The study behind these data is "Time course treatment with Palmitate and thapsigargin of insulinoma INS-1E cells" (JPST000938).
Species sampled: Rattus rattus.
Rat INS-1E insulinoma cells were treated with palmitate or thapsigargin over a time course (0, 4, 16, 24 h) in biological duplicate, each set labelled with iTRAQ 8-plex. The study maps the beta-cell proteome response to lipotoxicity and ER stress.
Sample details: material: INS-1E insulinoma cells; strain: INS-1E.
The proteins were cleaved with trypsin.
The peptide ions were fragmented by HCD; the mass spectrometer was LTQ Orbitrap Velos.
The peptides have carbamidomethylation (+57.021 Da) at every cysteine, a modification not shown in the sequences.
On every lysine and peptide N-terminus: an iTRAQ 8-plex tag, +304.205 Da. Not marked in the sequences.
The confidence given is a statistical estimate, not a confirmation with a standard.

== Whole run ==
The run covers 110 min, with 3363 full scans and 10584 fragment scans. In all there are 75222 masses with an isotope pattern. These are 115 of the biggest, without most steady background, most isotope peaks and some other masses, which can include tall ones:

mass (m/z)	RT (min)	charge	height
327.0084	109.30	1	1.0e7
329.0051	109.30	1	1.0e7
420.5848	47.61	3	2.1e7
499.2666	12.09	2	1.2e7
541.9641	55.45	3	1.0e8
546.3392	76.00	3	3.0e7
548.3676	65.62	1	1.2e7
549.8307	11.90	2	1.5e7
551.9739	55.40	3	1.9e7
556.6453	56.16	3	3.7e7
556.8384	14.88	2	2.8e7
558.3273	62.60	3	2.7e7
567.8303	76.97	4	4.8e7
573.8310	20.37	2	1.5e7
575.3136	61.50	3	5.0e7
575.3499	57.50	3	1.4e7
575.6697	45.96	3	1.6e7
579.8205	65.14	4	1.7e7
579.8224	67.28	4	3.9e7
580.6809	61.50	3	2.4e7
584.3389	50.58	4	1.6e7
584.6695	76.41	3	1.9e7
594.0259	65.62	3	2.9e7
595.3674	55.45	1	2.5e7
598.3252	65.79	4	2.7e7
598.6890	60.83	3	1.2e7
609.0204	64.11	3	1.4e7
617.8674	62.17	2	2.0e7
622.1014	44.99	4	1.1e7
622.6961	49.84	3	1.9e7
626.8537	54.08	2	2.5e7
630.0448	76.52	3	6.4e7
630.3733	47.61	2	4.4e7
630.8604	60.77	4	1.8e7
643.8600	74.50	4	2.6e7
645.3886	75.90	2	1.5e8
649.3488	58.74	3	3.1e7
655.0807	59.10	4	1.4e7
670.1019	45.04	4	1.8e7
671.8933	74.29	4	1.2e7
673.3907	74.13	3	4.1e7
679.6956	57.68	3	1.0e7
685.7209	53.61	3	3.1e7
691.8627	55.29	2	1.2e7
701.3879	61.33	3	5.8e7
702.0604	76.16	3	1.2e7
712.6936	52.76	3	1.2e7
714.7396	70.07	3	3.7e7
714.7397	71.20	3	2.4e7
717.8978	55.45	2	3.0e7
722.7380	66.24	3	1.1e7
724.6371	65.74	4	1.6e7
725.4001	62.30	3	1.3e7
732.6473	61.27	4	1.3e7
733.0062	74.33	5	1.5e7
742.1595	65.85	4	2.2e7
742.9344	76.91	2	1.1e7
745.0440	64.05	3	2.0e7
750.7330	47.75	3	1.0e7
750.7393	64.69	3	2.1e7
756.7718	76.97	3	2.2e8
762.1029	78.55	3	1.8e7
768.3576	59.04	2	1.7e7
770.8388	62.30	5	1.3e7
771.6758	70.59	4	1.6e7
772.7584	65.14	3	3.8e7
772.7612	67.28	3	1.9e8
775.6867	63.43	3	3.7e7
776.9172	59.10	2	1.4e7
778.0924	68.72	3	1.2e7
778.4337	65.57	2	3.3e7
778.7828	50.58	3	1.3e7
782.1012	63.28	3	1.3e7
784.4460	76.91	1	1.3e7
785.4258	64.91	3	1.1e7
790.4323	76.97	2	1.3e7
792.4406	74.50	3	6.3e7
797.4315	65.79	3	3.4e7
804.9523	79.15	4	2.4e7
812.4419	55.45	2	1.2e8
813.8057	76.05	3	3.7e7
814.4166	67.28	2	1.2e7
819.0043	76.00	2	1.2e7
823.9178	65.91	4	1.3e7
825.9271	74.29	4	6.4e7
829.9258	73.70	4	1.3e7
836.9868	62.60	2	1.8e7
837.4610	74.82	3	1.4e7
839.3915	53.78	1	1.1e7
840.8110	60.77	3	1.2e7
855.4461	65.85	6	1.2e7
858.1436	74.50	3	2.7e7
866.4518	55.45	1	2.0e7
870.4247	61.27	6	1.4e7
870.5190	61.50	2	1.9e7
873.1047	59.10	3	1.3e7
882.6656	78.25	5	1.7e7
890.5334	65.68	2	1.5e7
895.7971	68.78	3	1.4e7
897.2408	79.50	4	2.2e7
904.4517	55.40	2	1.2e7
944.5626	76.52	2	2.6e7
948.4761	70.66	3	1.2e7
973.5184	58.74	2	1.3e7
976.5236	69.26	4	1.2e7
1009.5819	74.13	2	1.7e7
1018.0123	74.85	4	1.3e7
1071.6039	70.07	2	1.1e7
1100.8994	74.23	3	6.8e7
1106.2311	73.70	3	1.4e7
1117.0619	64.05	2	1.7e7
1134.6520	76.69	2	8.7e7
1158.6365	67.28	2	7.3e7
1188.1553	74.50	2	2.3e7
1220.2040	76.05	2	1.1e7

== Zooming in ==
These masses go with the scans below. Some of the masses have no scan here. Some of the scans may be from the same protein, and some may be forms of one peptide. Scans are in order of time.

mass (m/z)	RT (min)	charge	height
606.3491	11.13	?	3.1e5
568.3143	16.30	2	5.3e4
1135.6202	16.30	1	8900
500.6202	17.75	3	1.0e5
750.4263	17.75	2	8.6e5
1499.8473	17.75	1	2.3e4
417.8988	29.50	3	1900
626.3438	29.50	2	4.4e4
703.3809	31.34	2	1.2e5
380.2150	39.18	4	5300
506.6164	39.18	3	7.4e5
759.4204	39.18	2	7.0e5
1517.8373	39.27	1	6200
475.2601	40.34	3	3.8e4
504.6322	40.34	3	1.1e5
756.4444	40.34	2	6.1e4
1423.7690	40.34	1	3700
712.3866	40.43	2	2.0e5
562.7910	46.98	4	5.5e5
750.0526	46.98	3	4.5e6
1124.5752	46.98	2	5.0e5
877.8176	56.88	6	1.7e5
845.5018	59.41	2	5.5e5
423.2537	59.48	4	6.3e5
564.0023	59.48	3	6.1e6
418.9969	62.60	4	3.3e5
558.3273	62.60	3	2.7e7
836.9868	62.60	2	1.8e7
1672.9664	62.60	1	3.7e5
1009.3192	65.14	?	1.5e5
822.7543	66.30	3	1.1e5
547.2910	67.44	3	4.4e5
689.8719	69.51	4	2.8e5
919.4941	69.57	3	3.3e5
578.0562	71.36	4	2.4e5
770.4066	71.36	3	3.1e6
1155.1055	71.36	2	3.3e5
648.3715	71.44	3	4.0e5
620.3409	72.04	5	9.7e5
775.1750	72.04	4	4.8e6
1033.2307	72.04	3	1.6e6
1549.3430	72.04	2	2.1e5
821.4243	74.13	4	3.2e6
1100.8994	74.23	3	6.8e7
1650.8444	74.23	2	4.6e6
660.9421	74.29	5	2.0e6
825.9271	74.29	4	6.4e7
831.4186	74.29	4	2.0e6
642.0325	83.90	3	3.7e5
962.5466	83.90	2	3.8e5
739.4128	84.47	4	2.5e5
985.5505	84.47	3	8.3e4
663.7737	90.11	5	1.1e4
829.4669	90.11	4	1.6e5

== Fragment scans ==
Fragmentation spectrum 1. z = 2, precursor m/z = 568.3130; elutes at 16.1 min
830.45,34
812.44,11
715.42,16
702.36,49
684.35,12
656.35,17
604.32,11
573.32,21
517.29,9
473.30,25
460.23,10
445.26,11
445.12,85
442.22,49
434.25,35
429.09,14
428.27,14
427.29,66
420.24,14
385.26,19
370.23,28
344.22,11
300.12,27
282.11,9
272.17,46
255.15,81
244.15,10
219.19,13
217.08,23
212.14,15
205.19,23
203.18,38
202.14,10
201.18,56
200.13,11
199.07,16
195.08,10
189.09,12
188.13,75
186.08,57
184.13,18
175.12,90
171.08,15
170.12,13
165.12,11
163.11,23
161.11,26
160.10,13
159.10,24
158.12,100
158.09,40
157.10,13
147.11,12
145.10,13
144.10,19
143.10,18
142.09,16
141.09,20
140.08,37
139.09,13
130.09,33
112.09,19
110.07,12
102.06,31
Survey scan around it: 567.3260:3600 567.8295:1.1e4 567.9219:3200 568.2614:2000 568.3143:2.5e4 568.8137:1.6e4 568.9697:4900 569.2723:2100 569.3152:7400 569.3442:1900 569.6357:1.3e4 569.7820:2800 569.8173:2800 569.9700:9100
Marked peaks: 175.12 (y(1)) | 255.15 (y(2)-NH3) | 272.17 (y(2)) | 158.09 (y(1)-NH3) | 434.25 (b(1)) | 102.06 (Imm-E) | 112.09 (Imm-R-NH3) | 385.26 (y(3)) | 604.32 (b(3)-H2O) | 517.29 (b(2)-H2O)
Likeliest peptide: ETSELPR
Estimated confidence: 85%
Protein: Chloride channel CLIC-like protein 1 (Clcc1, Q9WU61, Rattus norvegicus)

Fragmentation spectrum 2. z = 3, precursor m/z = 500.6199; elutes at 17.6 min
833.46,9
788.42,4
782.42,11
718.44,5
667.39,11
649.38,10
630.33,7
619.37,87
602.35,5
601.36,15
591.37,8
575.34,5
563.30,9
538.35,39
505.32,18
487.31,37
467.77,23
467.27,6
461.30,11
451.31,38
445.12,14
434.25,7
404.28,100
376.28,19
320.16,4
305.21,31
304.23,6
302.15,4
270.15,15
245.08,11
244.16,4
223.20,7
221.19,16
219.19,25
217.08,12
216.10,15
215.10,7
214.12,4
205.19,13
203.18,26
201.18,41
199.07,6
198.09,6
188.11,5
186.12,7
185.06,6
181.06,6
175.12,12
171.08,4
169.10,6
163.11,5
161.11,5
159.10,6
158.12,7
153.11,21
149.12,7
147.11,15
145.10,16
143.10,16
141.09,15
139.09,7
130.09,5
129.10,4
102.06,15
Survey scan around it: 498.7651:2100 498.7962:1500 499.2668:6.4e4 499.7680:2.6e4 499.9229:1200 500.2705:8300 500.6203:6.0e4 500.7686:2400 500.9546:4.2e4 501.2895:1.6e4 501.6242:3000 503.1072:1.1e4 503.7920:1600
Marked peaks: 404.28 (b(1)) | 619.37 (b(3)) | 538.35 (y(2)) | 451.31 (y(1)) | 487.31 (b(2)-H2O) | 305.21 (whole tag) | 376.28 (a(1)) | 505.32 (b(2)) | 601.36 (b(3)-H2O) | 216.10 (TN internal) | 102.06 (Imm-E) | 217.08 (ES internal) | 245.08 (DE internal) | 782.42 (y(4)) | 667.39 (y(3)) | 649.38 (y(3)-H2O) | 833.46 (b(5)) | 591.37 (a(3)) | 186.12 (NV-CO internal) | 215.10 (VD internal) | 199.07 (ES-H2O internal) | 198.09 (TN-H2O internal) | 602.35 (b(3)-NH3) | 718.44 (b(4)) | 214.12 (NV internal)
Likeliest peptide: VTNVDESK
Estimated confidence: 99%
Protein: Protein RRP5 homolog (Pdcd11, D3ZNI3, Rattus norvegicus)

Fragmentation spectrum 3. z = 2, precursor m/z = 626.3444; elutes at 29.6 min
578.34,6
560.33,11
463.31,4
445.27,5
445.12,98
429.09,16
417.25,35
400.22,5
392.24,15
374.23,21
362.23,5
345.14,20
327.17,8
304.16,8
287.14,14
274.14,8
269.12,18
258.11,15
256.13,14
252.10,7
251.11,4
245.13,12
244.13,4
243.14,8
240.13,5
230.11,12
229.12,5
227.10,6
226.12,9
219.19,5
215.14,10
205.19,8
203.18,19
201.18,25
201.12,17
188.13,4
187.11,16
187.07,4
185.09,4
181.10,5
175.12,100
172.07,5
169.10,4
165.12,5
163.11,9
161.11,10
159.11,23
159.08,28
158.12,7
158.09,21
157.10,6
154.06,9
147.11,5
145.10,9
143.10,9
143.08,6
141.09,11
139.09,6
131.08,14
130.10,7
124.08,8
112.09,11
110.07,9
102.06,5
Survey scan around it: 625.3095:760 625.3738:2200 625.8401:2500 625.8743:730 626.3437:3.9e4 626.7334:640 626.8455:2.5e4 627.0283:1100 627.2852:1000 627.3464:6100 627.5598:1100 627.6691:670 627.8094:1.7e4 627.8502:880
Marked peaks: 175.12 (y(1)) | 417.25 (y(3)) | 158.09 (y(1)-NH3) | 345.14 (SAAD internal) | 258.11 (AAD internal) | 392.24 (b(1)) | 287.14 (y(2)-NH3) | 230.11 (SAA internal) | 112.09 (Imm-R-NH3) | 560.33 (b(3)-H2O) | 304.16 (y(2)) | 578.34 (b(3)) | 102.06 (Imm-E) | 400.22 (y(3)-NH3) | 463.31 (a(2))
Likeliest peptide: SVSAADIER
Estimated confidence: 99%
Protein: Katanin p60 ATPase-containing subunit A1 (Katna1, Q6E0V2, Rattus norvegicus)

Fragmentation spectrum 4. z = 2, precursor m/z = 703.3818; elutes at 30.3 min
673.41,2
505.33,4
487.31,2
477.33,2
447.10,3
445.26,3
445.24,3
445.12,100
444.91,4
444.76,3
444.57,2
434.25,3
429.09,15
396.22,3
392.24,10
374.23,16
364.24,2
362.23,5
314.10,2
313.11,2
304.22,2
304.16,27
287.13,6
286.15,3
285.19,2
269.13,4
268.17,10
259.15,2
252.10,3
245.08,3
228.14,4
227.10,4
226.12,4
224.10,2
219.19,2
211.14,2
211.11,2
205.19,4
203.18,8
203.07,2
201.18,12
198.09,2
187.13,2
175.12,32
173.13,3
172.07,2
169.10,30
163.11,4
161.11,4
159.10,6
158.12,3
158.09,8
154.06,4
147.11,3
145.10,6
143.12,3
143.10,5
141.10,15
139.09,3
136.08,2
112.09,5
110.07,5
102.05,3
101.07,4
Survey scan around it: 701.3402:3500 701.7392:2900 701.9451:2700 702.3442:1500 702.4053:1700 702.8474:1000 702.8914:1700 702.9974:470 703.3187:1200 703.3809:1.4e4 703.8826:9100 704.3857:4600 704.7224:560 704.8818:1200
Marked peaks: 175.12 (y(1)) | 304.16 (y(2)) | 392.24 (b(1)) | 268.17 (PAV internal) | 158.09 (y(1)-NH3) | 287.13 (y(2)-NH3) | 112.09 (Imm-R-NH3) | 101.07 (Imm-Q) | 505.33 (b(2)) | 286.15 (y(2)-H2O) | 102.05 (Imm-E) | 396.22 (PAVQ internal) | 487.31 (b(2)-H2O) | 364.24 (a(1)) | 477.33 (a(2)) | 673.41 (b(4))
Likeliest peptide: SLPAVQSDER
Estimated confidence: 99%
Protein: DNA primase large subunit (Prim2, O89044, Rattus norvegicus)

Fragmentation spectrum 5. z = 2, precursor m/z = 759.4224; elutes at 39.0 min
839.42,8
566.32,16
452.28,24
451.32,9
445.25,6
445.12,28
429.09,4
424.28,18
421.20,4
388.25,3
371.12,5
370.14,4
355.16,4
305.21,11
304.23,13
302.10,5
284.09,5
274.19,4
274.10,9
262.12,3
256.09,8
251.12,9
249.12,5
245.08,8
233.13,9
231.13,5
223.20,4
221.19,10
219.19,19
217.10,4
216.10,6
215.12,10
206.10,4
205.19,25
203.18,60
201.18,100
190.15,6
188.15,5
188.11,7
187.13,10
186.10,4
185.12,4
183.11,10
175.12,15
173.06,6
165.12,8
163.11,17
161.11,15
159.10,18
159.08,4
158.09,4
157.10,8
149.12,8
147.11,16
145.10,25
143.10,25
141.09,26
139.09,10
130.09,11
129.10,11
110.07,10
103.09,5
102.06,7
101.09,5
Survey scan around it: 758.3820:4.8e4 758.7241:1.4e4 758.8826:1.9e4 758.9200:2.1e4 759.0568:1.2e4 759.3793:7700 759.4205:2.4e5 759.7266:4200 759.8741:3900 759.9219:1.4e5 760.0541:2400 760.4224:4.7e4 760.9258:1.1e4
Marked peaks: 452.28 (b(1)) | 424.28 (a(1)) | 566.32 (b(2)) | 305.21 (whole tag) | 451.32 (y(1)) | 839.42 (b(5)) | 102.06 (Imm-E)
Likeliest peptide: FNTGDEVK
Estimated confidence: 90%
Protein: Protein RRP5 homolog (Pdcd11, D3ZNI3, Rattus norvegicus)

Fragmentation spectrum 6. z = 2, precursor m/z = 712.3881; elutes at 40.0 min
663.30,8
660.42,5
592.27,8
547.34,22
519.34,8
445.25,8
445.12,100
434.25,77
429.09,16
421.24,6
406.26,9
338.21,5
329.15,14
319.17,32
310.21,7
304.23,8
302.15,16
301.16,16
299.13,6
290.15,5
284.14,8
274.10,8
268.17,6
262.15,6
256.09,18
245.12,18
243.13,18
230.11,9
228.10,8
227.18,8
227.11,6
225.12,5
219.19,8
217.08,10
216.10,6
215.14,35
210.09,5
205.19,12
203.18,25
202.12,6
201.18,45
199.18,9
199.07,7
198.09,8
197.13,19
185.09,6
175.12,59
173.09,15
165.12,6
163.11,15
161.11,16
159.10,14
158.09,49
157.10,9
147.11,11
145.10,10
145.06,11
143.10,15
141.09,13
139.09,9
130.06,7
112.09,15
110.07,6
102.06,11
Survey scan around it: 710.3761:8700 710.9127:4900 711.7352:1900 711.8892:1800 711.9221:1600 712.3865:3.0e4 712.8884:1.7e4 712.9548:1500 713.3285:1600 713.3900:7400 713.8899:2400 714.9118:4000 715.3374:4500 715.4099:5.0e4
Marked peaks: 434.25 (b(1)) | 175.12 (y(1)) | 158.09 (y(1)-NH3) | 319.17 (y(3)) | 547.34 (b(2)) | 245.12 (y(2)-NH3) | 256.09 (GSE-H2O internal) | 302.15 (y(3)-NH3) | 301.16 (y(3)-H2O) | 112.09 (Imm-R-NH3) | 102.06 (Imm-E) | 230.11 (TAG internal) | 406.26 (a(1)) | 198.09 (AGS-H2O internal) | 663.30 (y(7)) | 274.10 (GSE internal) | 519.34 (a(2)) | 592.27 (y(6)) | 262.15 (y(2)) | 216.10 (AGS internal) | 660.42 (b(3))
Likeliest peptide: ELLTAGSEGSR
Estimated confidence: 99%
Protein: RCG49180 (Nopchap1, A6IFG8, Rattus norvegicus)

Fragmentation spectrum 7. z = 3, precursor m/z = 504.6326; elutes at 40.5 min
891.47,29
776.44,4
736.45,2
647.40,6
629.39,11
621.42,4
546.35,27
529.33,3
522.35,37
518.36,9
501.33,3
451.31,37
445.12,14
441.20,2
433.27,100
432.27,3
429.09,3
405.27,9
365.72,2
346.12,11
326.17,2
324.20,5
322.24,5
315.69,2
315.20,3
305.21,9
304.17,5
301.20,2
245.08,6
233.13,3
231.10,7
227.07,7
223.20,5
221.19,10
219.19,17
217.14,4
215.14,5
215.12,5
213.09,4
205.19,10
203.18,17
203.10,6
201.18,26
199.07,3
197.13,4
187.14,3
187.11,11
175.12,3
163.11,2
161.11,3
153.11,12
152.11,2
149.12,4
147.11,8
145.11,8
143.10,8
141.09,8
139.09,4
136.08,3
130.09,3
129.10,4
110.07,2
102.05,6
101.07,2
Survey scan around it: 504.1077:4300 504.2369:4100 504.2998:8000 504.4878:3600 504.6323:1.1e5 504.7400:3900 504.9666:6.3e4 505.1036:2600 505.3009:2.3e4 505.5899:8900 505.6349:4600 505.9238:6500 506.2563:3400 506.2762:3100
Marked peaks: 433.27 (b(1)) | 451.31 (y(1)) | 522.35 (y(2)) | 891.47 (b(5)) | 546.35 (b(2)) | 629.39 (b(3)-H2O) | 346.12 (TED internal) | 518.36 (a(2)) | 305.21 (whole tag) | 405.27 (a(1)) | 231.10 (TE internal) | 227.07 (ED-H2O internal) | 102.05 (Imm-E) | 647.40 (b(3)) | 245.08 (ED internal) | 203.10 (TE-CO internal) | 215.14 (LT internal) | 776.44 (b(4)) | 197.13 (LT-H2O internal) | 213.09 (TE-H2O internal) | 621.42 (y(3)) | 187.14 (LT-CO internal) | 529.33 (b(2)-NH3) | 736.45 (y(4)) | 101.07 (Imm-Q)
Likeliest peptide: QLTEDVAK
Estimated confidence: 99%
Protein: ubiquitinyl hydrolase 1 (Otud6b, A0A1W2Q6D9, Rattus norvegicus)

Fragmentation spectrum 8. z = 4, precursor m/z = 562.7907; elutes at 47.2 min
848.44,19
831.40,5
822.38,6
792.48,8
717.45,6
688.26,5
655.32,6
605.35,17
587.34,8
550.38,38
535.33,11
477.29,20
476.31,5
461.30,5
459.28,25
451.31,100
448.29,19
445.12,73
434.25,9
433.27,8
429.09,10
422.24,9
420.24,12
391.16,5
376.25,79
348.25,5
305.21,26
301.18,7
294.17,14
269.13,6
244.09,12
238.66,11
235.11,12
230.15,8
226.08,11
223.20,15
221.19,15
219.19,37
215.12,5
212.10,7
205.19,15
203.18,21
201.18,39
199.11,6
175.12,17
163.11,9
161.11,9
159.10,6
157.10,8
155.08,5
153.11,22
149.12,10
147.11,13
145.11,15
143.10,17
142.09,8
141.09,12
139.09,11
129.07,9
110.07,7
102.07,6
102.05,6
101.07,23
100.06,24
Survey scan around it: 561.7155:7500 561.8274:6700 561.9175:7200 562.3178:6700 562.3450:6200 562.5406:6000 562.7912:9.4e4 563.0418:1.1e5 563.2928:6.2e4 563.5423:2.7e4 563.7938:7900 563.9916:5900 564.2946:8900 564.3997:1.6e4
Marked peaks: 451.31 (y(1)) | 376.25 (b(1)) | 550.38 (y(2)) | 305.21 (whole tag) | 459.28 (b(2)-H2O) | 101.07 (Imm-Q) | 477.29 (b(2)) | 848.44 (b(5)) | 605.35 (b(3)) | 587.34 (b(3)-H2O) | 792.48 (y(4)) | 102.05 (Imm-E) | 348.25 (a(1)) | 831.40 (b(5)-NH3) | 391.16 (QDF internal)
Likeliest peptide: ATQQDFENAM[Oxidation]NQVK
Estimated confidence: 99%
Protein: Enoyl-CoA delta isomerase 2 (Eci2, Q5XIC0, Rattus norvegicus)

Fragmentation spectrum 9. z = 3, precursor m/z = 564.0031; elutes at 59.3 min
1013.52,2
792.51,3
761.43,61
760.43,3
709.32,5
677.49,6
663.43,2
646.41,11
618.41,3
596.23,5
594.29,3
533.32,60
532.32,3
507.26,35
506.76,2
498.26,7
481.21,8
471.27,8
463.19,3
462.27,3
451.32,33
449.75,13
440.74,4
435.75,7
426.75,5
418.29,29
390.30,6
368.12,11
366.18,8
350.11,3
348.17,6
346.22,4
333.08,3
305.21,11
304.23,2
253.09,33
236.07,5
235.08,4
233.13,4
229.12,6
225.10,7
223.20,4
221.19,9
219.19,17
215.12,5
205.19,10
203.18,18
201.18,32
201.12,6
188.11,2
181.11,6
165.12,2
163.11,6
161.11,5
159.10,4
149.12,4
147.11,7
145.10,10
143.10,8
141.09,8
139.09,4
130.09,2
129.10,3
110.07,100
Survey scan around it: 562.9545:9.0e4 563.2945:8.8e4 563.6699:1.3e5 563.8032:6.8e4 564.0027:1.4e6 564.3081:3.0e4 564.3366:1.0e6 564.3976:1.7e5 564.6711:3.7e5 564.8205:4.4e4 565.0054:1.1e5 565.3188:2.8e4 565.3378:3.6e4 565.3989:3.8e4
Marked peaks: 110.07 (Imm-H) | 761.43 (b(4)) | 533.32 (b(2)) | 507.26 (b(6)++) | 451.32 (y(1)) | 253.09 (DH internal) | 418.29 (b(1)) | 449.75 (b(5)++) | 368.12 (DHD internal) | 305.21 (whole tag) | 646.41 (b(3)) | 366.18 (LDH internal) | 481.21 (DLDH internal) | 498.26 (b(6)-H2O++) | 225.10 (DH-CO internal) | 201.12 (DL-CO internal) | 229.12 (DL internal) | 677.49 (y(3)) | 390.30 (a(1)) | 440.74 (b(5)-H2O++) | 792.51 (y(4)) | 618.41 (a(3)) | 1013.52 (b(6))
Likeliest peptide: IDLDHDLIK
Estimated confidence: 99%
Protein: E3 ubiquitin/ISG15 ligase TRIM25 (Trim25, Q6P7B3, Rattus norvegicus)

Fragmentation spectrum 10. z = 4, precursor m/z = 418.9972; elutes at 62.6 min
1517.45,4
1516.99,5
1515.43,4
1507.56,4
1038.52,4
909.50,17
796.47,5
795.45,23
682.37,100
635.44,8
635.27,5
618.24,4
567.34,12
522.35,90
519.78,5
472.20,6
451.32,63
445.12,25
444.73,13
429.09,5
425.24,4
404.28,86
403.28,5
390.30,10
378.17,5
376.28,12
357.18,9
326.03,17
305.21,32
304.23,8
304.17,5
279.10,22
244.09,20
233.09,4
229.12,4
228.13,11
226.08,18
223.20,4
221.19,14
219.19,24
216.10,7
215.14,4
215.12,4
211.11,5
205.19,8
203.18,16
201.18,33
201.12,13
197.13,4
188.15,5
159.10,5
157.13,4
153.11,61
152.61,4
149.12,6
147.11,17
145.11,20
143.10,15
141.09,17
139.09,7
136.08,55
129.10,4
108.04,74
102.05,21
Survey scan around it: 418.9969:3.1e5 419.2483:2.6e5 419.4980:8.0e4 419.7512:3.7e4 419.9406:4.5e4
Marked peaks: 682.37 (b(3)) | 522.35 (y(2)) | 404.28 (b(1)) | 451.32 (y(1)) | 136.08 (Imm-Y) | 305.21 (whole tag) | 795.45 (b(4)) | 279.10 (YD internal) | 102.05 (Imm-E) | 244.09 (NE internal) | 226.08 (NE-H2O internal) | 909.50 (b(5)) | 201.12 (DL-CO internal) | 376.28 (a(1)) | 567.34 (b(2)) | 228.13 (LN internal) | 357.18 (LNE internal) | 635.44 (y(3)) | 216.10 (NE-CO internal) | 472.20 (DLNE internal) | 796.47 (b(4) 13C) | 229.12 (DL internal)
Likeliest peptide: VYDLNEIAK
Estimated confidence: 99%
Protein: Ester hydrolase C11orf54 homolog (Q5U2Q3, Rattus norvegicus)

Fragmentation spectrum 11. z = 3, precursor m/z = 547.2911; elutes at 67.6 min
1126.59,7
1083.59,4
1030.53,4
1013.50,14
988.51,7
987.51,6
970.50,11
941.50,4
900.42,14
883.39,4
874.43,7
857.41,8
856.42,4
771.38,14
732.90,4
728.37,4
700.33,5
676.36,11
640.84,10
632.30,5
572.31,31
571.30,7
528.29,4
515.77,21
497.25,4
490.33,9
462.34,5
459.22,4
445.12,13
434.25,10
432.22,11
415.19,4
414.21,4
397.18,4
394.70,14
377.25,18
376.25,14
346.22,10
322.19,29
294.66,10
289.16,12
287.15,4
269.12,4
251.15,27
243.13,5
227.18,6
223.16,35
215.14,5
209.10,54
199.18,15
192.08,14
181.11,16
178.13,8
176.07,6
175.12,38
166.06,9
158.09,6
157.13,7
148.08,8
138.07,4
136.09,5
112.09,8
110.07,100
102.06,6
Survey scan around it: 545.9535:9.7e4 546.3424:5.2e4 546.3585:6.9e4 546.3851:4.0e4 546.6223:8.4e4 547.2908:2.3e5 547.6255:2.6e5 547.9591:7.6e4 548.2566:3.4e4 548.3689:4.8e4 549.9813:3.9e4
Marked peaks: nothing assigned
Likeliest peptide: none found

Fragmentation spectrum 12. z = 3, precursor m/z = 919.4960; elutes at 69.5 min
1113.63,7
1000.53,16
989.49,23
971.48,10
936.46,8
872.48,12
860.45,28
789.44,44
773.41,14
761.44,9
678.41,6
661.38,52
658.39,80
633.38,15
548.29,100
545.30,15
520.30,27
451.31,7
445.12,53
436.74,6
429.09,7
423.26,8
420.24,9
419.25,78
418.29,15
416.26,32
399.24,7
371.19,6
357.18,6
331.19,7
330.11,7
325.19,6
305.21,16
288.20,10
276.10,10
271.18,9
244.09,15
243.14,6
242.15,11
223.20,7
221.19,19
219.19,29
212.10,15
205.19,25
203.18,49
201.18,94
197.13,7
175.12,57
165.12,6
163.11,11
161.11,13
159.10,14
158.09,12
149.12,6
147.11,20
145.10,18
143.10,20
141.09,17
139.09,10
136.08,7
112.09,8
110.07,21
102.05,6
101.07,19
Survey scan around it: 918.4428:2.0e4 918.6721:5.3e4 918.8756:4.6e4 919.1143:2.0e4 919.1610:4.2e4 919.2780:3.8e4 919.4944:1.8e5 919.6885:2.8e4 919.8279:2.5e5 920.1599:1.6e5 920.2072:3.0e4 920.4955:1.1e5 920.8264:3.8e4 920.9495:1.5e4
Marked peaks: 548.29 (b(2)) | 658.39 (y(5)) | 419.25 (b(1)) | 175.12 (y(1)) | 661.38 (b(3)) | 789.44 (b(4)) | 416.26 (y(3)) | 860.45 (y(7)) | 520.30 (a(2)) | 989.49 (y(8)) | 101.07 (Imm-Q) | 1000.53 (b(6)-CH4SO) | 305.21 (whole tag) | 545.30 (y(4)) | 633.38 (a(3)) | 773.41 (y(6)) | 158.09 (y(1)-NH3) | 872.48 (b(5)-CH4SO) | 242.15 (LQ internal) | 971.48 (y(8)-H2O) | 276.10 (QM[Oxidation] internal) | 288.20 (y(2)) | 761.44 (a(4)) | 271.18 (y(2)-NH3) | 112.09 (Imm-R-NH3) | 1113.63 (b(7)-CH4SO) | 399.24 (y(3)-NH3) | 371.19 (ELQ internal) | 243.14 (EL internal) | 102.05 (Imm-E)
Likeliest peptide: NELQM[Oxidation]QLASKESDIEQLR
Estimated confidence: 99%
Protein: Rho-associated protein kinase 1 (Rock1, Q63644, Rattus norvegicus)

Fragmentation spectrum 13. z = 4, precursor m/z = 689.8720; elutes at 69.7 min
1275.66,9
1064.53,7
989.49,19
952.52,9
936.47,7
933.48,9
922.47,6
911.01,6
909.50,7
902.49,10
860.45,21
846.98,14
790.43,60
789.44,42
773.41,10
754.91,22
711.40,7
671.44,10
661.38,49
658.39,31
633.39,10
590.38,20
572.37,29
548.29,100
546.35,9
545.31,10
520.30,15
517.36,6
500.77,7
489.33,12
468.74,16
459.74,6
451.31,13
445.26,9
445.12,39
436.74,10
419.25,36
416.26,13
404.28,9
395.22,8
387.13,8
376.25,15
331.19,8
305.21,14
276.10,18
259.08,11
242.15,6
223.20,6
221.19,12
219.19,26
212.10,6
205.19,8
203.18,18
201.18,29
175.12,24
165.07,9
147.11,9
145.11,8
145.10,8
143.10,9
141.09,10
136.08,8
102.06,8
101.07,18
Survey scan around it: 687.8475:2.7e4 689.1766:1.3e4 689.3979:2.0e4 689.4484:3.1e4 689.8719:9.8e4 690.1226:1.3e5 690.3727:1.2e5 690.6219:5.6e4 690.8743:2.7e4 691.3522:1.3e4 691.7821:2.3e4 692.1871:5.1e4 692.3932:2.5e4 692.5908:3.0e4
Same neutral mass as scan 12, in a different charge state and at about the same time. Shared peaks include scan 12's b(4), y(1), y(3), y(4), y(5), y(6), y(7) and y(8).
Marked peaks: 548.29 (b(2)) | 790.43 (y(11)++) | 661.38 (b(3)) | 789.44 (b(4)) | 419.25 (b(1)) | 658.39 (y(5)) | 175.12 (y(1)) | 754.91 (y(10)++) | 860.45 (y(7)) | 989.49 (y(8)) | 101.07 (Imm-Q) | 276.10 (QM[Oxidation] internal) | 520.30 (a(2)) | 846.98 (y(12)++) | 305.21 (whole tag) | 416.26 (y(3)) | 545.31 (y(4)) | 902.49 (y(13)-NH3++) | 773.41 (y(6)) | 633.39 (a(3)) | 102.06 (Imm-E) | 711.40 (y(9)++) | 1064.53 (b(6)) | 936.47 (b(5)) | 242.15 (LQ internal) | 911.01 (y(13)++)
Likeliest peptide: NELQM[Oxidation]QLASKESDIEQLR
Estimated confidence: 99%
Protein: Rho-associated protein kinase 1 (Rock1, Q63644, Rattus norvegicus)

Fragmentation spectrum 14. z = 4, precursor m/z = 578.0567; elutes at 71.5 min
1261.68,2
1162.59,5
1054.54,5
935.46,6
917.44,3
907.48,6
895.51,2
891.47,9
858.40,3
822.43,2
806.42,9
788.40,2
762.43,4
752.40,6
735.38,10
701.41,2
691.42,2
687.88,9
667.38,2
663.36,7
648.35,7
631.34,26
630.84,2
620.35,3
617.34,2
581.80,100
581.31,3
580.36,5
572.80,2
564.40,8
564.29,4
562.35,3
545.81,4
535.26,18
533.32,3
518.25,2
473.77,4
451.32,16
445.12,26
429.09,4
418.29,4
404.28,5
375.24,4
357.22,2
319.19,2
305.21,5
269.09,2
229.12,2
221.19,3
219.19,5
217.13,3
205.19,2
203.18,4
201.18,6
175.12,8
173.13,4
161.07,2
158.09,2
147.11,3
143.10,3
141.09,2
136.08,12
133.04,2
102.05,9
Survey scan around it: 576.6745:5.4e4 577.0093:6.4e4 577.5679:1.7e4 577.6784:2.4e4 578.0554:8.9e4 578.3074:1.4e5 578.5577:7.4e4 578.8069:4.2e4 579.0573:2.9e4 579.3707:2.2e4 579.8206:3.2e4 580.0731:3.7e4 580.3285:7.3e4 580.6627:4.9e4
Marked peaks: 581.80 (b(7)++) | 631.34 (b(8)++) | 535.26 (y(4)) | 735.38 (y(6)) | 687.88 (b(9)++) | 806.42 (y(7)) | 102.05 (Imm-E) | 175.12 (y(1)) | 648.35 (y(5)) | 752.40 (b(10)++) | 935.46 (y(8)) | 1162.59 (b(7)) | 305.21 (whole tag) | 404.28 (b(1)) | 375.24 (y(3)) | 473.77 (b(5)++) | 917.44 (y(8)-H2O) | 1261.68 (b(8)) | 133.04 (Imm-C(cam)) | 357.22 (y(3)-H2O) | 158.09 (y(1)-NH3) | 572.80 (b(7)-H2O++) | 788.40 (y(7)-H2O) | 822.43 (b(12)-H2O++)
Likeliest peptide: VQREETDVLEASLCSLR
Estimated confidence: 99%
Protein: Rab GTPase-binding effector protein 2 (Rabep2, Q62835, Rattus norvegicus)

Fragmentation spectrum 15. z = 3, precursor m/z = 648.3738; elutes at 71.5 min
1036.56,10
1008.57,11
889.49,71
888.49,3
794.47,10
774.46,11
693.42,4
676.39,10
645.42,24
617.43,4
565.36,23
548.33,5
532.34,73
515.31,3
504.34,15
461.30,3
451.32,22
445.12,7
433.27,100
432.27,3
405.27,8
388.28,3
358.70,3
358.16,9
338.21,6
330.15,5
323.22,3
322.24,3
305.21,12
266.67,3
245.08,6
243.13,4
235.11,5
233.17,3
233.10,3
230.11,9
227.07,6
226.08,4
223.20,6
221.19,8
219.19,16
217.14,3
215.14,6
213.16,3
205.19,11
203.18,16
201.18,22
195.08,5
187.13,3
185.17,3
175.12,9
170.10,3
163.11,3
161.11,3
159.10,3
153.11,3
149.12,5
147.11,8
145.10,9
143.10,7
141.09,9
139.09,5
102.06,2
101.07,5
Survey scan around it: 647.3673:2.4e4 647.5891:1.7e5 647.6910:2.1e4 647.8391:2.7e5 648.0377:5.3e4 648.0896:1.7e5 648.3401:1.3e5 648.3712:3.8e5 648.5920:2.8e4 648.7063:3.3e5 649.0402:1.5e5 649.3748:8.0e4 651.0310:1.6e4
Marked peaks: 433.27 (b(1)) | 532.34 (b(2)) | 889.49 (b(5)) | 645.42 (b(3)) | 565.36 (y(2)) | 451.32 (y(1)) | 504.34 (a(2)) | 305.21 (whole tag) | 774.46 (b(4)) | 1008.57 (a(6)) | 1036.56 (b(6)) | 676.39 (y(3)-NH3) | 794.47 (y(4)) | 230.11 (TQ internal) | 358.16 (IED internal) | 405.27 (a(1)) | 227.07 (ED-H2O internal) | 215.14 (IT internal) | 245.08 (ED internal) | 548.33 (y(2)-NH3) | 101.07 (Imm-Q) | 693.42 (y(3)) | 243.13 (IE internal) | 617.43 (a(3)) | 185.17 (VI-CO internal) | 515.31 (b(2)-NH3) | 213.16 (VI internal) | 102.06 (Imm-E)
Likeliest peptide: QVIEDFITQNK
Estimated confidence: 99%
Protein: DnaJ homolog subfamily C member 16 (Dnajc16, Q5FVM7, Rattus norvegicus)

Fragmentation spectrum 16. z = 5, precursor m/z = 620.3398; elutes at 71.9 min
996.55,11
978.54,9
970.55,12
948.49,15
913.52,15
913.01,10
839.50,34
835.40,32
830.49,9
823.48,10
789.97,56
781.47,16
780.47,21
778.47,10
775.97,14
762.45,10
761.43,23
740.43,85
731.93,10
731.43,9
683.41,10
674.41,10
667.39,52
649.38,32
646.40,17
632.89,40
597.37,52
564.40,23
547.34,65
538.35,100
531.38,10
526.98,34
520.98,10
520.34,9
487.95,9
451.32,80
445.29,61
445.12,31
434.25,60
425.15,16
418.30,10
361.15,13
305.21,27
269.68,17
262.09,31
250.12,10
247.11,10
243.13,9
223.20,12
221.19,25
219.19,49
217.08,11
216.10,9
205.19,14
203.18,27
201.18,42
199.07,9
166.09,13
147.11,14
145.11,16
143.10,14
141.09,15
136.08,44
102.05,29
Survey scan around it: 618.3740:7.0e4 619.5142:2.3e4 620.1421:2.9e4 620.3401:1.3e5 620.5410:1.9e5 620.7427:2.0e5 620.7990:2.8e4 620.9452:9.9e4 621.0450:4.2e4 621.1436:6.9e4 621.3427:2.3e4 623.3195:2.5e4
Marked peaks: 538.35 (y(2)) | 740.43 (b(8)++) | 451.32 (y(1)) | 547.34 (b(2)) | 434.25 (b(1)) | 789.97 (b(9)++) | 667.39 (y(3)) | 597.37 (b(5)++) | 136.08 (Imm-Y) | 632.89 (b(6)++) | 839.50 (b(10)++) | 649.38 (y(3)-H2O) | 262.09 (M[Oxidation]N internal) | 102.05 (Imm-E) | 305.21 (whole tag) | 761.43 (b(4)) | 780.47 (y(4)) | 269.68 (y(2)++) | 646.40 (b(3)) | 425.15 (M[Oxidation]NY internal) | 781.47 (y(4) 13C) | 913.52 (b(11)++ 13C) | 361.15 (VM[Oxidation]N internal) | 217.08 (SE internal) | 996.55 (y(6)) | 683.41 (b(7)++) | 731.93 (b(8)-H2O++ 13C) | 674.41 (b(7)-H2O++) | 913.01 (b(11)++) | 247.11 (VM[Oxidation] internal) | 762.45 (b(4) 13C) | 520.34 (y(2)-H2O) | 731.43 (b(8)-H2O++) | 216.10 (TN internal) | 978.54 (y(6)-H2O) | 243.13 (EI internal) | 199.07 (SE-H2O internal) | 830.49 (b(10)-H2O++)
Likeliest peptide: ELVDKATNVVM[Oxidation]NYSEIESK
Estimated confidence: 99%
Protein: Clathrin interactor 1 (Clint1, A0A0G2JW94, Rattus norvegicus)

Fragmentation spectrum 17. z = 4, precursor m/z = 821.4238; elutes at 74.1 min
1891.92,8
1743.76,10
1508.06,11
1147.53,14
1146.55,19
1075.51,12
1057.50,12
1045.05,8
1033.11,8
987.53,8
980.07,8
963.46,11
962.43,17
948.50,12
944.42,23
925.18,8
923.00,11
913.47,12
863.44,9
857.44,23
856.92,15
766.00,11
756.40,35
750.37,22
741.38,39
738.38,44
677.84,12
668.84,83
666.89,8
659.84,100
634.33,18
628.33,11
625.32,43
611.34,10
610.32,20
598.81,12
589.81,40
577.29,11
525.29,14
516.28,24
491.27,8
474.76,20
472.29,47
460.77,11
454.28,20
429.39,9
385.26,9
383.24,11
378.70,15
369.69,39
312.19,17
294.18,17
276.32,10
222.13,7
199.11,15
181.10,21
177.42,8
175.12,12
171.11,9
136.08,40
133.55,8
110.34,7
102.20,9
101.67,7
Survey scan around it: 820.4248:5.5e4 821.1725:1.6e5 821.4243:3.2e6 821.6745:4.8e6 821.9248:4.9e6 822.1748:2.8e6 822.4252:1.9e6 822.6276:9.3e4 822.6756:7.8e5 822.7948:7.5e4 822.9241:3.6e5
Marked peaks: nothing assigned
Likeliest peptide: none found

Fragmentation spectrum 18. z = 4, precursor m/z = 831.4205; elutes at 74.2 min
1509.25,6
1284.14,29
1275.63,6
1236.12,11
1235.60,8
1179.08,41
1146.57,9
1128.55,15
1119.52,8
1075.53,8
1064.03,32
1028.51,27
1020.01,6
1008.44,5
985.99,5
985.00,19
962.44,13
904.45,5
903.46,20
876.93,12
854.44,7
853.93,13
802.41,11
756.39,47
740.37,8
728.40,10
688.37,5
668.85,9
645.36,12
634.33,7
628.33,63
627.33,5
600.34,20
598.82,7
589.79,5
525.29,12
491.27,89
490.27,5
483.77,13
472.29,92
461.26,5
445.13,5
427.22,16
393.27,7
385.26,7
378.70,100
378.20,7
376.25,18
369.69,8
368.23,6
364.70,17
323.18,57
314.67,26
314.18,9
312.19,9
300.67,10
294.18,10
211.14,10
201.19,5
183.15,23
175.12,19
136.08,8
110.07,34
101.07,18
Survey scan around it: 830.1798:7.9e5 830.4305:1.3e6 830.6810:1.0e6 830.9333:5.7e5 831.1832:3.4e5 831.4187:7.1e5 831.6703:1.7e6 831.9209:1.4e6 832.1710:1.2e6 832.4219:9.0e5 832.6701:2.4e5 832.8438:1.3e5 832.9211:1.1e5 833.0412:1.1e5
Marked peaks: nothing assigned
Likeliest peptide: no confident match

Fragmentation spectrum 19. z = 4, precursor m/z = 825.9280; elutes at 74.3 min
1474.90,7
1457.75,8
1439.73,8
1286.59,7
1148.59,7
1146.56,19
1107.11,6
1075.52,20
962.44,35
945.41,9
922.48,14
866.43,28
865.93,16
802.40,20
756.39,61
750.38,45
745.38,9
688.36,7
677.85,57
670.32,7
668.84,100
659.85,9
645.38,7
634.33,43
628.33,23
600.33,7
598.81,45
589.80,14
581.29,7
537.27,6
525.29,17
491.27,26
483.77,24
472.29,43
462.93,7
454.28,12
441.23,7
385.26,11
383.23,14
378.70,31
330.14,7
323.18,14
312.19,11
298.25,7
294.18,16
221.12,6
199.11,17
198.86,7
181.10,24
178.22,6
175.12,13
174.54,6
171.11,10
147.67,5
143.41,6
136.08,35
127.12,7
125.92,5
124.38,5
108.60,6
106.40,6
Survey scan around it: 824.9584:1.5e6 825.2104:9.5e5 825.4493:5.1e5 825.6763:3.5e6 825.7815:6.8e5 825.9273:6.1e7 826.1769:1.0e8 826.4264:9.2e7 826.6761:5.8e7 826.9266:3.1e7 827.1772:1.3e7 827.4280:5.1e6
Marked peaks: 668.84 (b(10)-H2O++) | 756.39 (b(4)) | 677.85 (b(10)++) | 598.81 (b(8)++) | 750.38 (b(11)-H2O++) | 472.29 (y(4)) | 634.33 (b(9)++) | 962.44 (y(8)) | 136.08 (Imm-Y) | 378.70 (b(4)++) | 866.43 (b(13)++ 13C) | 491.27 (b(2)) | 483.77 (b(6)++) | 181.10 (PT-H2O internal) | 628.33 (b(3)) | 802.40 (y(7)) | 1075.52 (y(9)) | 1146.56 (y(10)) | 199.11 (PT internal) | 525.29 (b(7)-H2O++) | 865.93 (b(13)++) | 294.18 (PLT-H2O internal) | 922.48 (b(14)++) | 383.23 (PTIA internal) | 589.80 (b(8)-H2O++) | 175.12 (y(1)) | 454.28 (y(4)-H2O) | 385.26 (y(3)) | 312.19 (PLT internal) | 171.11 (PT-CO internal) | 945.41 (y(8)-NH3) | 1457.75 (y(13)) | 1439.73 (y(13)-H2O) | 600.33 (a(3)) | 688.36 (y(6)) | 441.23 (PLTE internal)
Likeliest peptide: ADHQPLTEASYVNLPTIALCNTDSPLR
Estimated confidence: 99%
Protein: Small ribosomal subunit protein uS2 (Rpsa, P38983, Rattus norvegicus)

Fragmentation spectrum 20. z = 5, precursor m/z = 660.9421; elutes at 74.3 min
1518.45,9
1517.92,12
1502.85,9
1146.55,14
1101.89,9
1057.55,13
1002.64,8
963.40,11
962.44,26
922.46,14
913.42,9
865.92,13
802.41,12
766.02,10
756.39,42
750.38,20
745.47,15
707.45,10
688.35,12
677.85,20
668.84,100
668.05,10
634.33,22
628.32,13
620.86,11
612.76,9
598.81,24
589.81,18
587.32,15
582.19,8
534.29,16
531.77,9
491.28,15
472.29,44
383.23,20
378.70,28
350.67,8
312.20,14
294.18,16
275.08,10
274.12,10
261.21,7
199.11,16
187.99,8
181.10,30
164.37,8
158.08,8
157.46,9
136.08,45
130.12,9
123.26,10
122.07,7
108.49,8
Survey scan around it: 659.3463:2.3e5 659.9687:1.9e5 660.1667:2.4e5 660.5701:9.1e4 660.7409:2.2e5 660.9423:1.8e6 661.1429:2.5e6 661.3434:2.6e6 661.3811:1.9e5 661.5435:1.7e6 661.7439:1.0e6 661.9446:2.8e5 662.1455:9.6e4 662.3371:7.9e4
The same neutral mass as scan 19, in a different charge state and at about the same time. Recurring here: scan 19's b(9)++, b(10)++, b(13)++, y(4), y(6), y(7), y(8) and y(10).
Marked peaks: 668.84 (b(10)-H2O++) | 136.08 (Imm-Y) | 472.29 (y(4)) | 756.39 (b(4)) | 181.10 (PT-H2O internal) | 378.70 (b(4)++) | 962.44 (y(8)) | 598.81 (b(8)++) | 634.33 (b(9)++) | 383.23 (PTIA internal) | 677.85 (b(10)++) | 750.38 (b(11)-H2O++) | 589.81 (b(8)-H2O++) | 199.11 (PT internal) | 294.18 (PLT-H2O internal) | 534.29 (b(7)++) | 587.32 (y(5)) | 491.28 (b(2)) | 312.20 (PLT internal) | 922.46 (b(14)++) | 1146.55 (y(10)) | 865.92 (b(13)++) | 628.32 (b(3)) | 688.35 (y(6)) | 802.41 (y(7)) | 274.12 (LC internal) | 275.08 (CN internal)
Likeliest peptide: ADHQPLTEASYVNLPTIALCNTDSPLR
Estimated confidence: 99%
Protein: Small ribosomal subunit protein uS2 (Rpsa, P38983, Rattus norvegicus)

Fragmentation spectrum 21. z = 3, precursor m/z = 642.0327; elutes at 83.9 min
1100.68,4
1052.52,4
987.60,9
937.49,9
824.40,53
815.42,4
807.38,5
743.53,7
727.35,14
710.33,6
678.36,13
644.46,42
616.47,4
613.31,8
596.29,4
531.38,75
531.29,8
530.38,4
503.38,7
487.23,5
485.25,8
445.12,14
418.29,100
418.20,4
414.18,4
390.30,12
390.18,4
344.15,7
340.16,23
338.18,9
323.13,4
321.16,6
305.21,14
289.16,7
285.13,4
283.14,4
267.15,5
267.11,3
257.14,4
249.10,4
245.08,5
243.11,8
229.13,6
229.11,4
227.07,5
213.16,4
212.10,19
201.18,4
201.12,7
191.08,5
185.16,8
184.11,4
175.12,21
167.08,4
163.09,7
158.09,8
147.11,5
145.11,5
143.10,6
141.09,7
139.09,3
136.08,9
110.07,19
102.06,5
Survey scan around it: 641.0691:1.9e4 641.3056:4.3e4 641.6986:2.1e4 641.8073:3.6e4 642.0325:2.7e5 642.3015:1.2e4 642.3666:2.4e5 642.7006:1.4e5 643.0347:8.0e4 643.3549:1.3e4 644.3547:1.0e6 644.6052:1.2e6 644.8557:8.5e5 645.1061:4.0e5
Marked peaks: 418.29 (b(1)) | 531.38 (b(2)) | 824.40 (y(6)) | 644.46 (b(3)) | 340.16 (PNQ internal) | 175.12 (y(1)) | 212.10 (PN internal) | 305.21 (whole tag) | 727.35 (y(5)) | 390.30 (a(1)) | 338.18 (y(2)) | 136.08 (Imm-Y) | 987.60 (b(6)) | 937.49 (y(7)) | 185.16 (LV-CO internal) | 243.11 (NQ internal) | 485.25 (y(3)) | 158.09 (y(1)-NH3) | 613.31 (y(4)) | 743.53 (b(4)) | 503.38 (a(2)) | 201.12 (VE-CO internal) | 344.15 (VED internal) | 710.33 (y(5)-NH3) | 321.16 (y(2)-NH3) | 245.08 (ED internal) | 487.23 (PNQF internal) | 102.06 (Imm-E) | 807.38 (y(6)-NH3) | 227.07 (ED-H2O internal) | 1100.68 (b(7)) | 616.47 (a(3)) | 390.18 (NQF internal) | 596.29 (y(4)-NH3) | 229.11 (VE internal) | 1052.52 (y(8)) | 213.16 (LV internal) | 184.11 (PN-CO internal)
Likeliest peptide: IILVEDLPNQFYR
Estimated confidence: 99%
Protein: Cell cycle checkpoint protein RAD17 (Rad17, E9PTL1, Rattus norvegicus)

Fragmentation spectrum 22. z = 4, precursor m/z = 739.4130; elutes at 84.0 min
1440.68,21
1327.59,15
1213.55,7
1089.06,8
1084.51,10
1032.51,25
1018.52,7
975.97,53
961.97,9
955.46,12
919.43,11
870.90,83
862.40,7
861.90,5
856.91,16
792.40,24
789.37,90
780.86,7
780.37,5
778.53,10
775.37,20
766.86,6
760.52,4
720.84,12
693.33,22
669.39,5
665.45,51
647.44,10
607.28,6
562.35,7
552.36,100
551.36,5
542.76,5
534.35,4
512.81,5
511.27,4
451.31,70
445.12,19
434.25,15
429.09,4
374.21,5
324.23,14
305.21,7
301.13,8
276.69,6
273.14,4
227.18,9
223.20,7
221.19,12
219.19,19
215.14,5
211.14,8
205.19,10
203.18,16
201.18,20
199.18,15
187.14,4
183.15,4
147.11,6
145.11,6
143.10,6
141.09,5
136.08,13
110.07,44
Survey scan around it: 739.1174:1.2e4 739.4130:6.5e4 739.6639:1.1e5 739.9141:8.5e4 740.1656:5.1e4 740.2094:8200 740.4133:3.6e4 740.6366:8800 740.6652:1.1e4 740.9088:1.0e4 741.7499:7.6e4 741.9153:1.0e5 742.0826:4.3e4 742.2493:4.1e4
Marked peaks: 552.36 (y(2)) | 789.37 (b(11)++) | 870.90 (b(12)++) | 451.31 (y(1)) | 975.97 (b(14)++) | 665.45 (y(3)) | 110.07 (Imm-H) | 1032.51 (b(15)++) | 792.40 (b(5)) | 693.33 (b(4)) | 1440.68 (b(10)) | 1327.59 (b(9)) | 434.25 (b(1)) | 199.18 (LL-CO internal) | 324.23 (y(3)-H2O++) | 136.08 (Imm-Y) | 955.46 (b(6)) | 919.43 (b(13)++) | 778.53 (y(4)) | 1084.51 (b(7)) | 647.44 (y(3)-H2O) | 227.18 (LL internal) | 1089.06 (b(16)++) | 301.13 (HY internal) | 211.14 (PL internal) | 862.40 (b(12)-NH3++) | 305.21 (whole tag) | 780.86 (b(11)-NH3++) | 1213.55 (b(8)) | 276.69 (y(2)++) | 780.37 (b(11)-H2O++) | 215.14 (LT internal) | 861.90 (b(12)-H2O++) | 374.21 (YPL internal) | 534.35 (y(2)-H2O) | 183.15 (PL-CO internal) | 273.14 (HY-CO internal) | 187.14 (LT-CO internal) | 511.27 (LHYP internal) | 760.52 (y(4)-H2O)
Likeliest peptide: EGSDVYEENLHYPLLLILTK
Estimated confidence: 99%
Protein: Calmodulin-lysine N-methyltransferase (Camkmt, B0K012, Rattus norvegicus)

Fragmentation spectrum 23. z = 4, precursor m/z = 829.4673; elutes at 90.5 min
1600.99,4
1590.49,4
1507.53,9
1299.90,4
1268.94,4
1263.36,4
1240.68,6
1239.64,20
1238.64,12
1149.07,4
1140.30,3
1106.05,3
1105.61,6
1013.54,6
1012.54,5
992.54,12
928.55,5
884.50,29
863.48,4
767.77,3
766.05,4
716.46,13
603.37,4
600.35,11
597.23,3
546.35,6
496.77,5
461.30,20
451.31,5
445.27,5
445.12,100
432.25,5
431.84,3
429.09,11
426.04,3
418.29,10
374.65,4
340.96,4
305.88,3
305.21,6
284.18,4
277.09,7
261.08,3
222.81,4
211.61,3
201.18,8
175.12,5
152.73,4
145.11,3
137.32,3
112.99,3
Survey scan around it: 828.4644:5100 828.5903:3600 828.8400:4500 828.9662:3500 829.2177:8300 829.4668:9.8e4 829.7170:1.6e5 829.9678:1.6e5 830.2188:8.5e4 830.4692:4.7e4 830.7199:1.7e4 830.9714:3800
Marked peaks: 884.50 (y(14)++) | 716.46 (b(4)) | 1238.64 (y(12)) | 992.54 (b(6)) | 600.35 (y(6)) | 418.29 (b(1)) | 546.35 (b(2)) | 1013.54 (y(10) 13C) | 1105.61 (b(7)) | 305.21 (whole tag) | 1012.54 (y(10)) | 175.12 (y(1)) | 863.48 (b(5)) | 603.37 (b(3))
Likeliest peptide: LQGIM[Oxidation]ELLESIPKPEPVTDVSAPAR
Estimated confidence: 99%
Protein: Vacuolar protein sorting 13 homolog A (Vps13a, A0A8I6A4A2, Rattus norvegicus)

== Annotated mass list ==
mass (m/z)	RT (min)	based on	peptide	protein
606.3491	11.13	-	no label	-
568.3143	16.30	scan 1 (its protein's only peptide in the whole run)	ETSELPR	Clcc1 (rests on one peptide)
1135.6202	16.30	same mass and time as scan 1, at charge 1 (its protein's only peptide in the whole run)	ETSELPR	Clcc1 (rests on one peptide)
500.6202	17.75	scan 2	VTNVDESK	Pdcd11
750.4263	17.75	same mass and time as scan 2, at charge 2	VTNVDESK	Pdcd11
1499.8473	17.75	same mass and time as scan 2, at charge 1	VTNVDESK	Pdcd11
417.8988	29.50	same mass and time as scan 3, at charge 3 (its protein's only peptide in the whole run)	SVSAADIER	Katna1 (rests on one peptide)
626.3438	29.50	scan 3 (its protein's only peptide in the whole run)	SVSAADIER	Katna1 (rests on one peptide)
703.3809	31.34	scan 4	SLPAVQSDER	Prim2
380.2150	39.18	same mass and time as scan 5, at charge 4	FNTGDEVK	Pdcd11
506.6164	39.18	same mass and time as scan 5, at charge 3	FNTGDEVK	Pdcd11
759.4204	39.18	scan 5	FNTGDEVK	Pdcd11
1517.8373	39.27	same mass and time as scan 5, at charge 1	FNTGDEVK	Pdcd11
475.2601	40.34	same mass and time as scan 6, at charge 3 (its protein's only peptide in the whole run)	ELLTAGSEGSR	Nopchap1 (rests on one peptide)
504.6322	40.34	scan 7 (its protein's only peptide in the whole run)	QLTEDVAK	Otud6b (rests on one peptide)
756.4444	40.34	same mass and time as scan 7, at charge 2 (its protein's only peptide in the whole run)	QLTEDVAK	Otud6b (rests on one peptide)
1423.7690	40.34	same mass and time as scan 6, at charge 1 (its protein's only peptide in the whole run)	ELLTAGSEGSR	Nopchap1 (rests on one peptide)
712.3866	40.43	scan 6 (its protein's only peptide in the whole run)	ELLTAGSEGSR	Nopchap1 (rests on one peptide)
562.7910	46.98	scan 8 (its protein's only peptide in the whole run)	ATQQDFENAM[Oxidation]NQVK	Eci2 (rests on one peptide)
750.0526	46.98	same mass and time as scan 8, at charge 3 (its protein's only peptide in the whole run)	ATQQDFENAM[Oxidation]NQVK	Eci2 (rests on one peptide)
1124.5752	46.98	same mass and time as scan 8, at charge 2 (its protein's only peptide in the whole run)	ATQQDFENAM[Oxidation]NQVK	Eci2 (rests on one peptide)
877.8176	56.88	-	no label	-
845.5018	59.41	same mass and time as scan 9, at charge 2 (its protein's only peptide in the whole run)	IDLDHDLIK	Trim25 (rests on one peptide)
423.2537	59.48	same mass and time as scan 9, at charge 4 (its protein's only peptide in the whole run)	IDLDHDLIK	Trim25 (rests on one peptide)
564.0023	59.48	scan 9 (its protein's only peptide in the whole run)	IDLDHDLIK	Trim25 (rests on one peptide)
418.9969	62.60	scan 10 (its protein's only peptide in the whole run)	VYDLNEIAK	Ester hydrolase C11orf54 homolog (Q5U2Q3) (rests on one peptide)
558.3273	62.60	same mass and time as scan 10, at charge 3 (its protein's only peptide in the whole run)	VYDLNEIAK	Ester hydrolase C11orf54 homolog (Q5U2Q3) (rests on one peptide)
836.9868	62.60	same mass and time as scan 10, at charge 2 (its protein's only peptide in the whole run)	VYDLNEIAK	Ester hydrolase C11orf54 homolog (Q5U2Q3) (rests on one peptide)
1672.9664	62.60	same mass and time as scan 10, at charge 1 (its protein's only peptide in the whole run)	VYDLNEIAK	Ester hydrolase C11orf54 homolog (Q5U2Q3) (rests on one peptide)
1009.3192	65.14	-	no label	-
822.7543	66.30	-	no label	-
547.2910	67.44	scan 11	no label	-
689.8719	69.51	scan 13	NELQM[Oxidation]QLASKESDIEQLR	Rock1
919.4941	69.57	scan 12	NELQM[Oxidation]QLASKESDIEQLR	Rock1
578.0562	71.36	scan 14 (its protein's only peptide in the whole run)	VQREETDVLEASLCSLR	Rabep2 (rests on one peptide)
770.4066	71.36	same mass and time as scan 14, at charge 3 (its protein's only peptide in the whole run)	VQREETDVLEASLCSLR	Rabep2 (rests on one peptide)
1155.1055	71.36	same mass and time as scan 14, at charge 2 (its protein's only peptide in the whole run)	VQREETDVLEASLCSLR	Rabep2 (rests on one peptide)
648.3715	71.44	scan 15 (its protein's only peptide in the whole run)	QVIEDFITQNK	Dnajc16 (rests on one peptide)
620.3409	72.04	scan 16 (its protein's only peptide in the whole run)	ELVDKATNVVM[Oxidation]NYSEIESK	Clint1 (rests on one peptide)
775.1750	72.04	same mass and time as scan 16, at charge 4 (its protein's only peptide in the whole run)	ELVDKATNVVM[Oxidation]NYSEIESK	Clint1 (rests on one peptide)
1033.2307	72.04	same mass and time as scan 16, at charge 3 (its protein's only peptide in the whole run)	ELVDKATNVVM[Oxidation]NYSEIESK	Clint1 (rests on one peptide)
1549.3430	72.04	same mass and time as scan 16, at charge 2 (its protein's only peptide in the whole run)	ELVDKATNVVM[Oxidation]NYSEIESK	Clint1 (rests on one peptide)
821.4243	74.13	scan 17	no label	-
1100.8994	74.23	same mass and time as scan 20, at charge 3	ADHQPLTEASYVNLPTIALCNTDSPLR	Rpsa
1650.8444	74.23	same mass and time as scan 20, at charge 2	ADHQPLTEASYVNLPTIALCNTDSPLR	Rpsa
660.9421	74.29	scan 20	ADHQPLTEASYVNLPTIALCNTDSPLR	Rpsa
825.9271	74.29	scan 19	ADHQPLTEASYVNLPTIALCNTDSPLR	Rpsa
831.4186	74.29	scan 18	no label	-
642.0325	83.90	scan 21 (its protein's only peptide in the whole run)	IILVEDLPNQFYR	Rad17 (rests on one peptide)
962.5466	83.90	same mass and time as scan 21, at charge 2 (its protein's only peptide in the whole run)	IILVEDLPNQFYR	Rad17 (rests on one peptide)
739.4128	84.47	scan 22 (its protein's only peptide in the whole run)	EGSDVYEENLHYPLLLILTK	Camkmt (rests on one peptide)
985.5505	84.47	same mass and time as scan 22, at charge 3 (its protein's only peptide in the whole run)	EGSDVYEENLHYPLLLILTK	Camkmt (rests on one peptide)
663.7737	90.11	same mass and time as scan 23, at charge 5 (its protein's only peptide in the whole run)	LQGIM[Oxidation]ELLESIPKPEPVTDVSAPAR	Vps13a (rests on one peptide)
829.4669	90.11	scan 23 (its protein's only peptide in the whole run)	LQGIM[Oxidation]ELLESIPKPEPVTDVSAPAR	Vps13a (rests on one peptide)

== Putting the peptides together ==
- Scans 2 and 5: 2 peptides of Protein RRP5 homolog (Pdcd11, D3ZNI3, Rattus norvegicus). These scans cover residues 497-504 and 784-791 of its 1877 residues.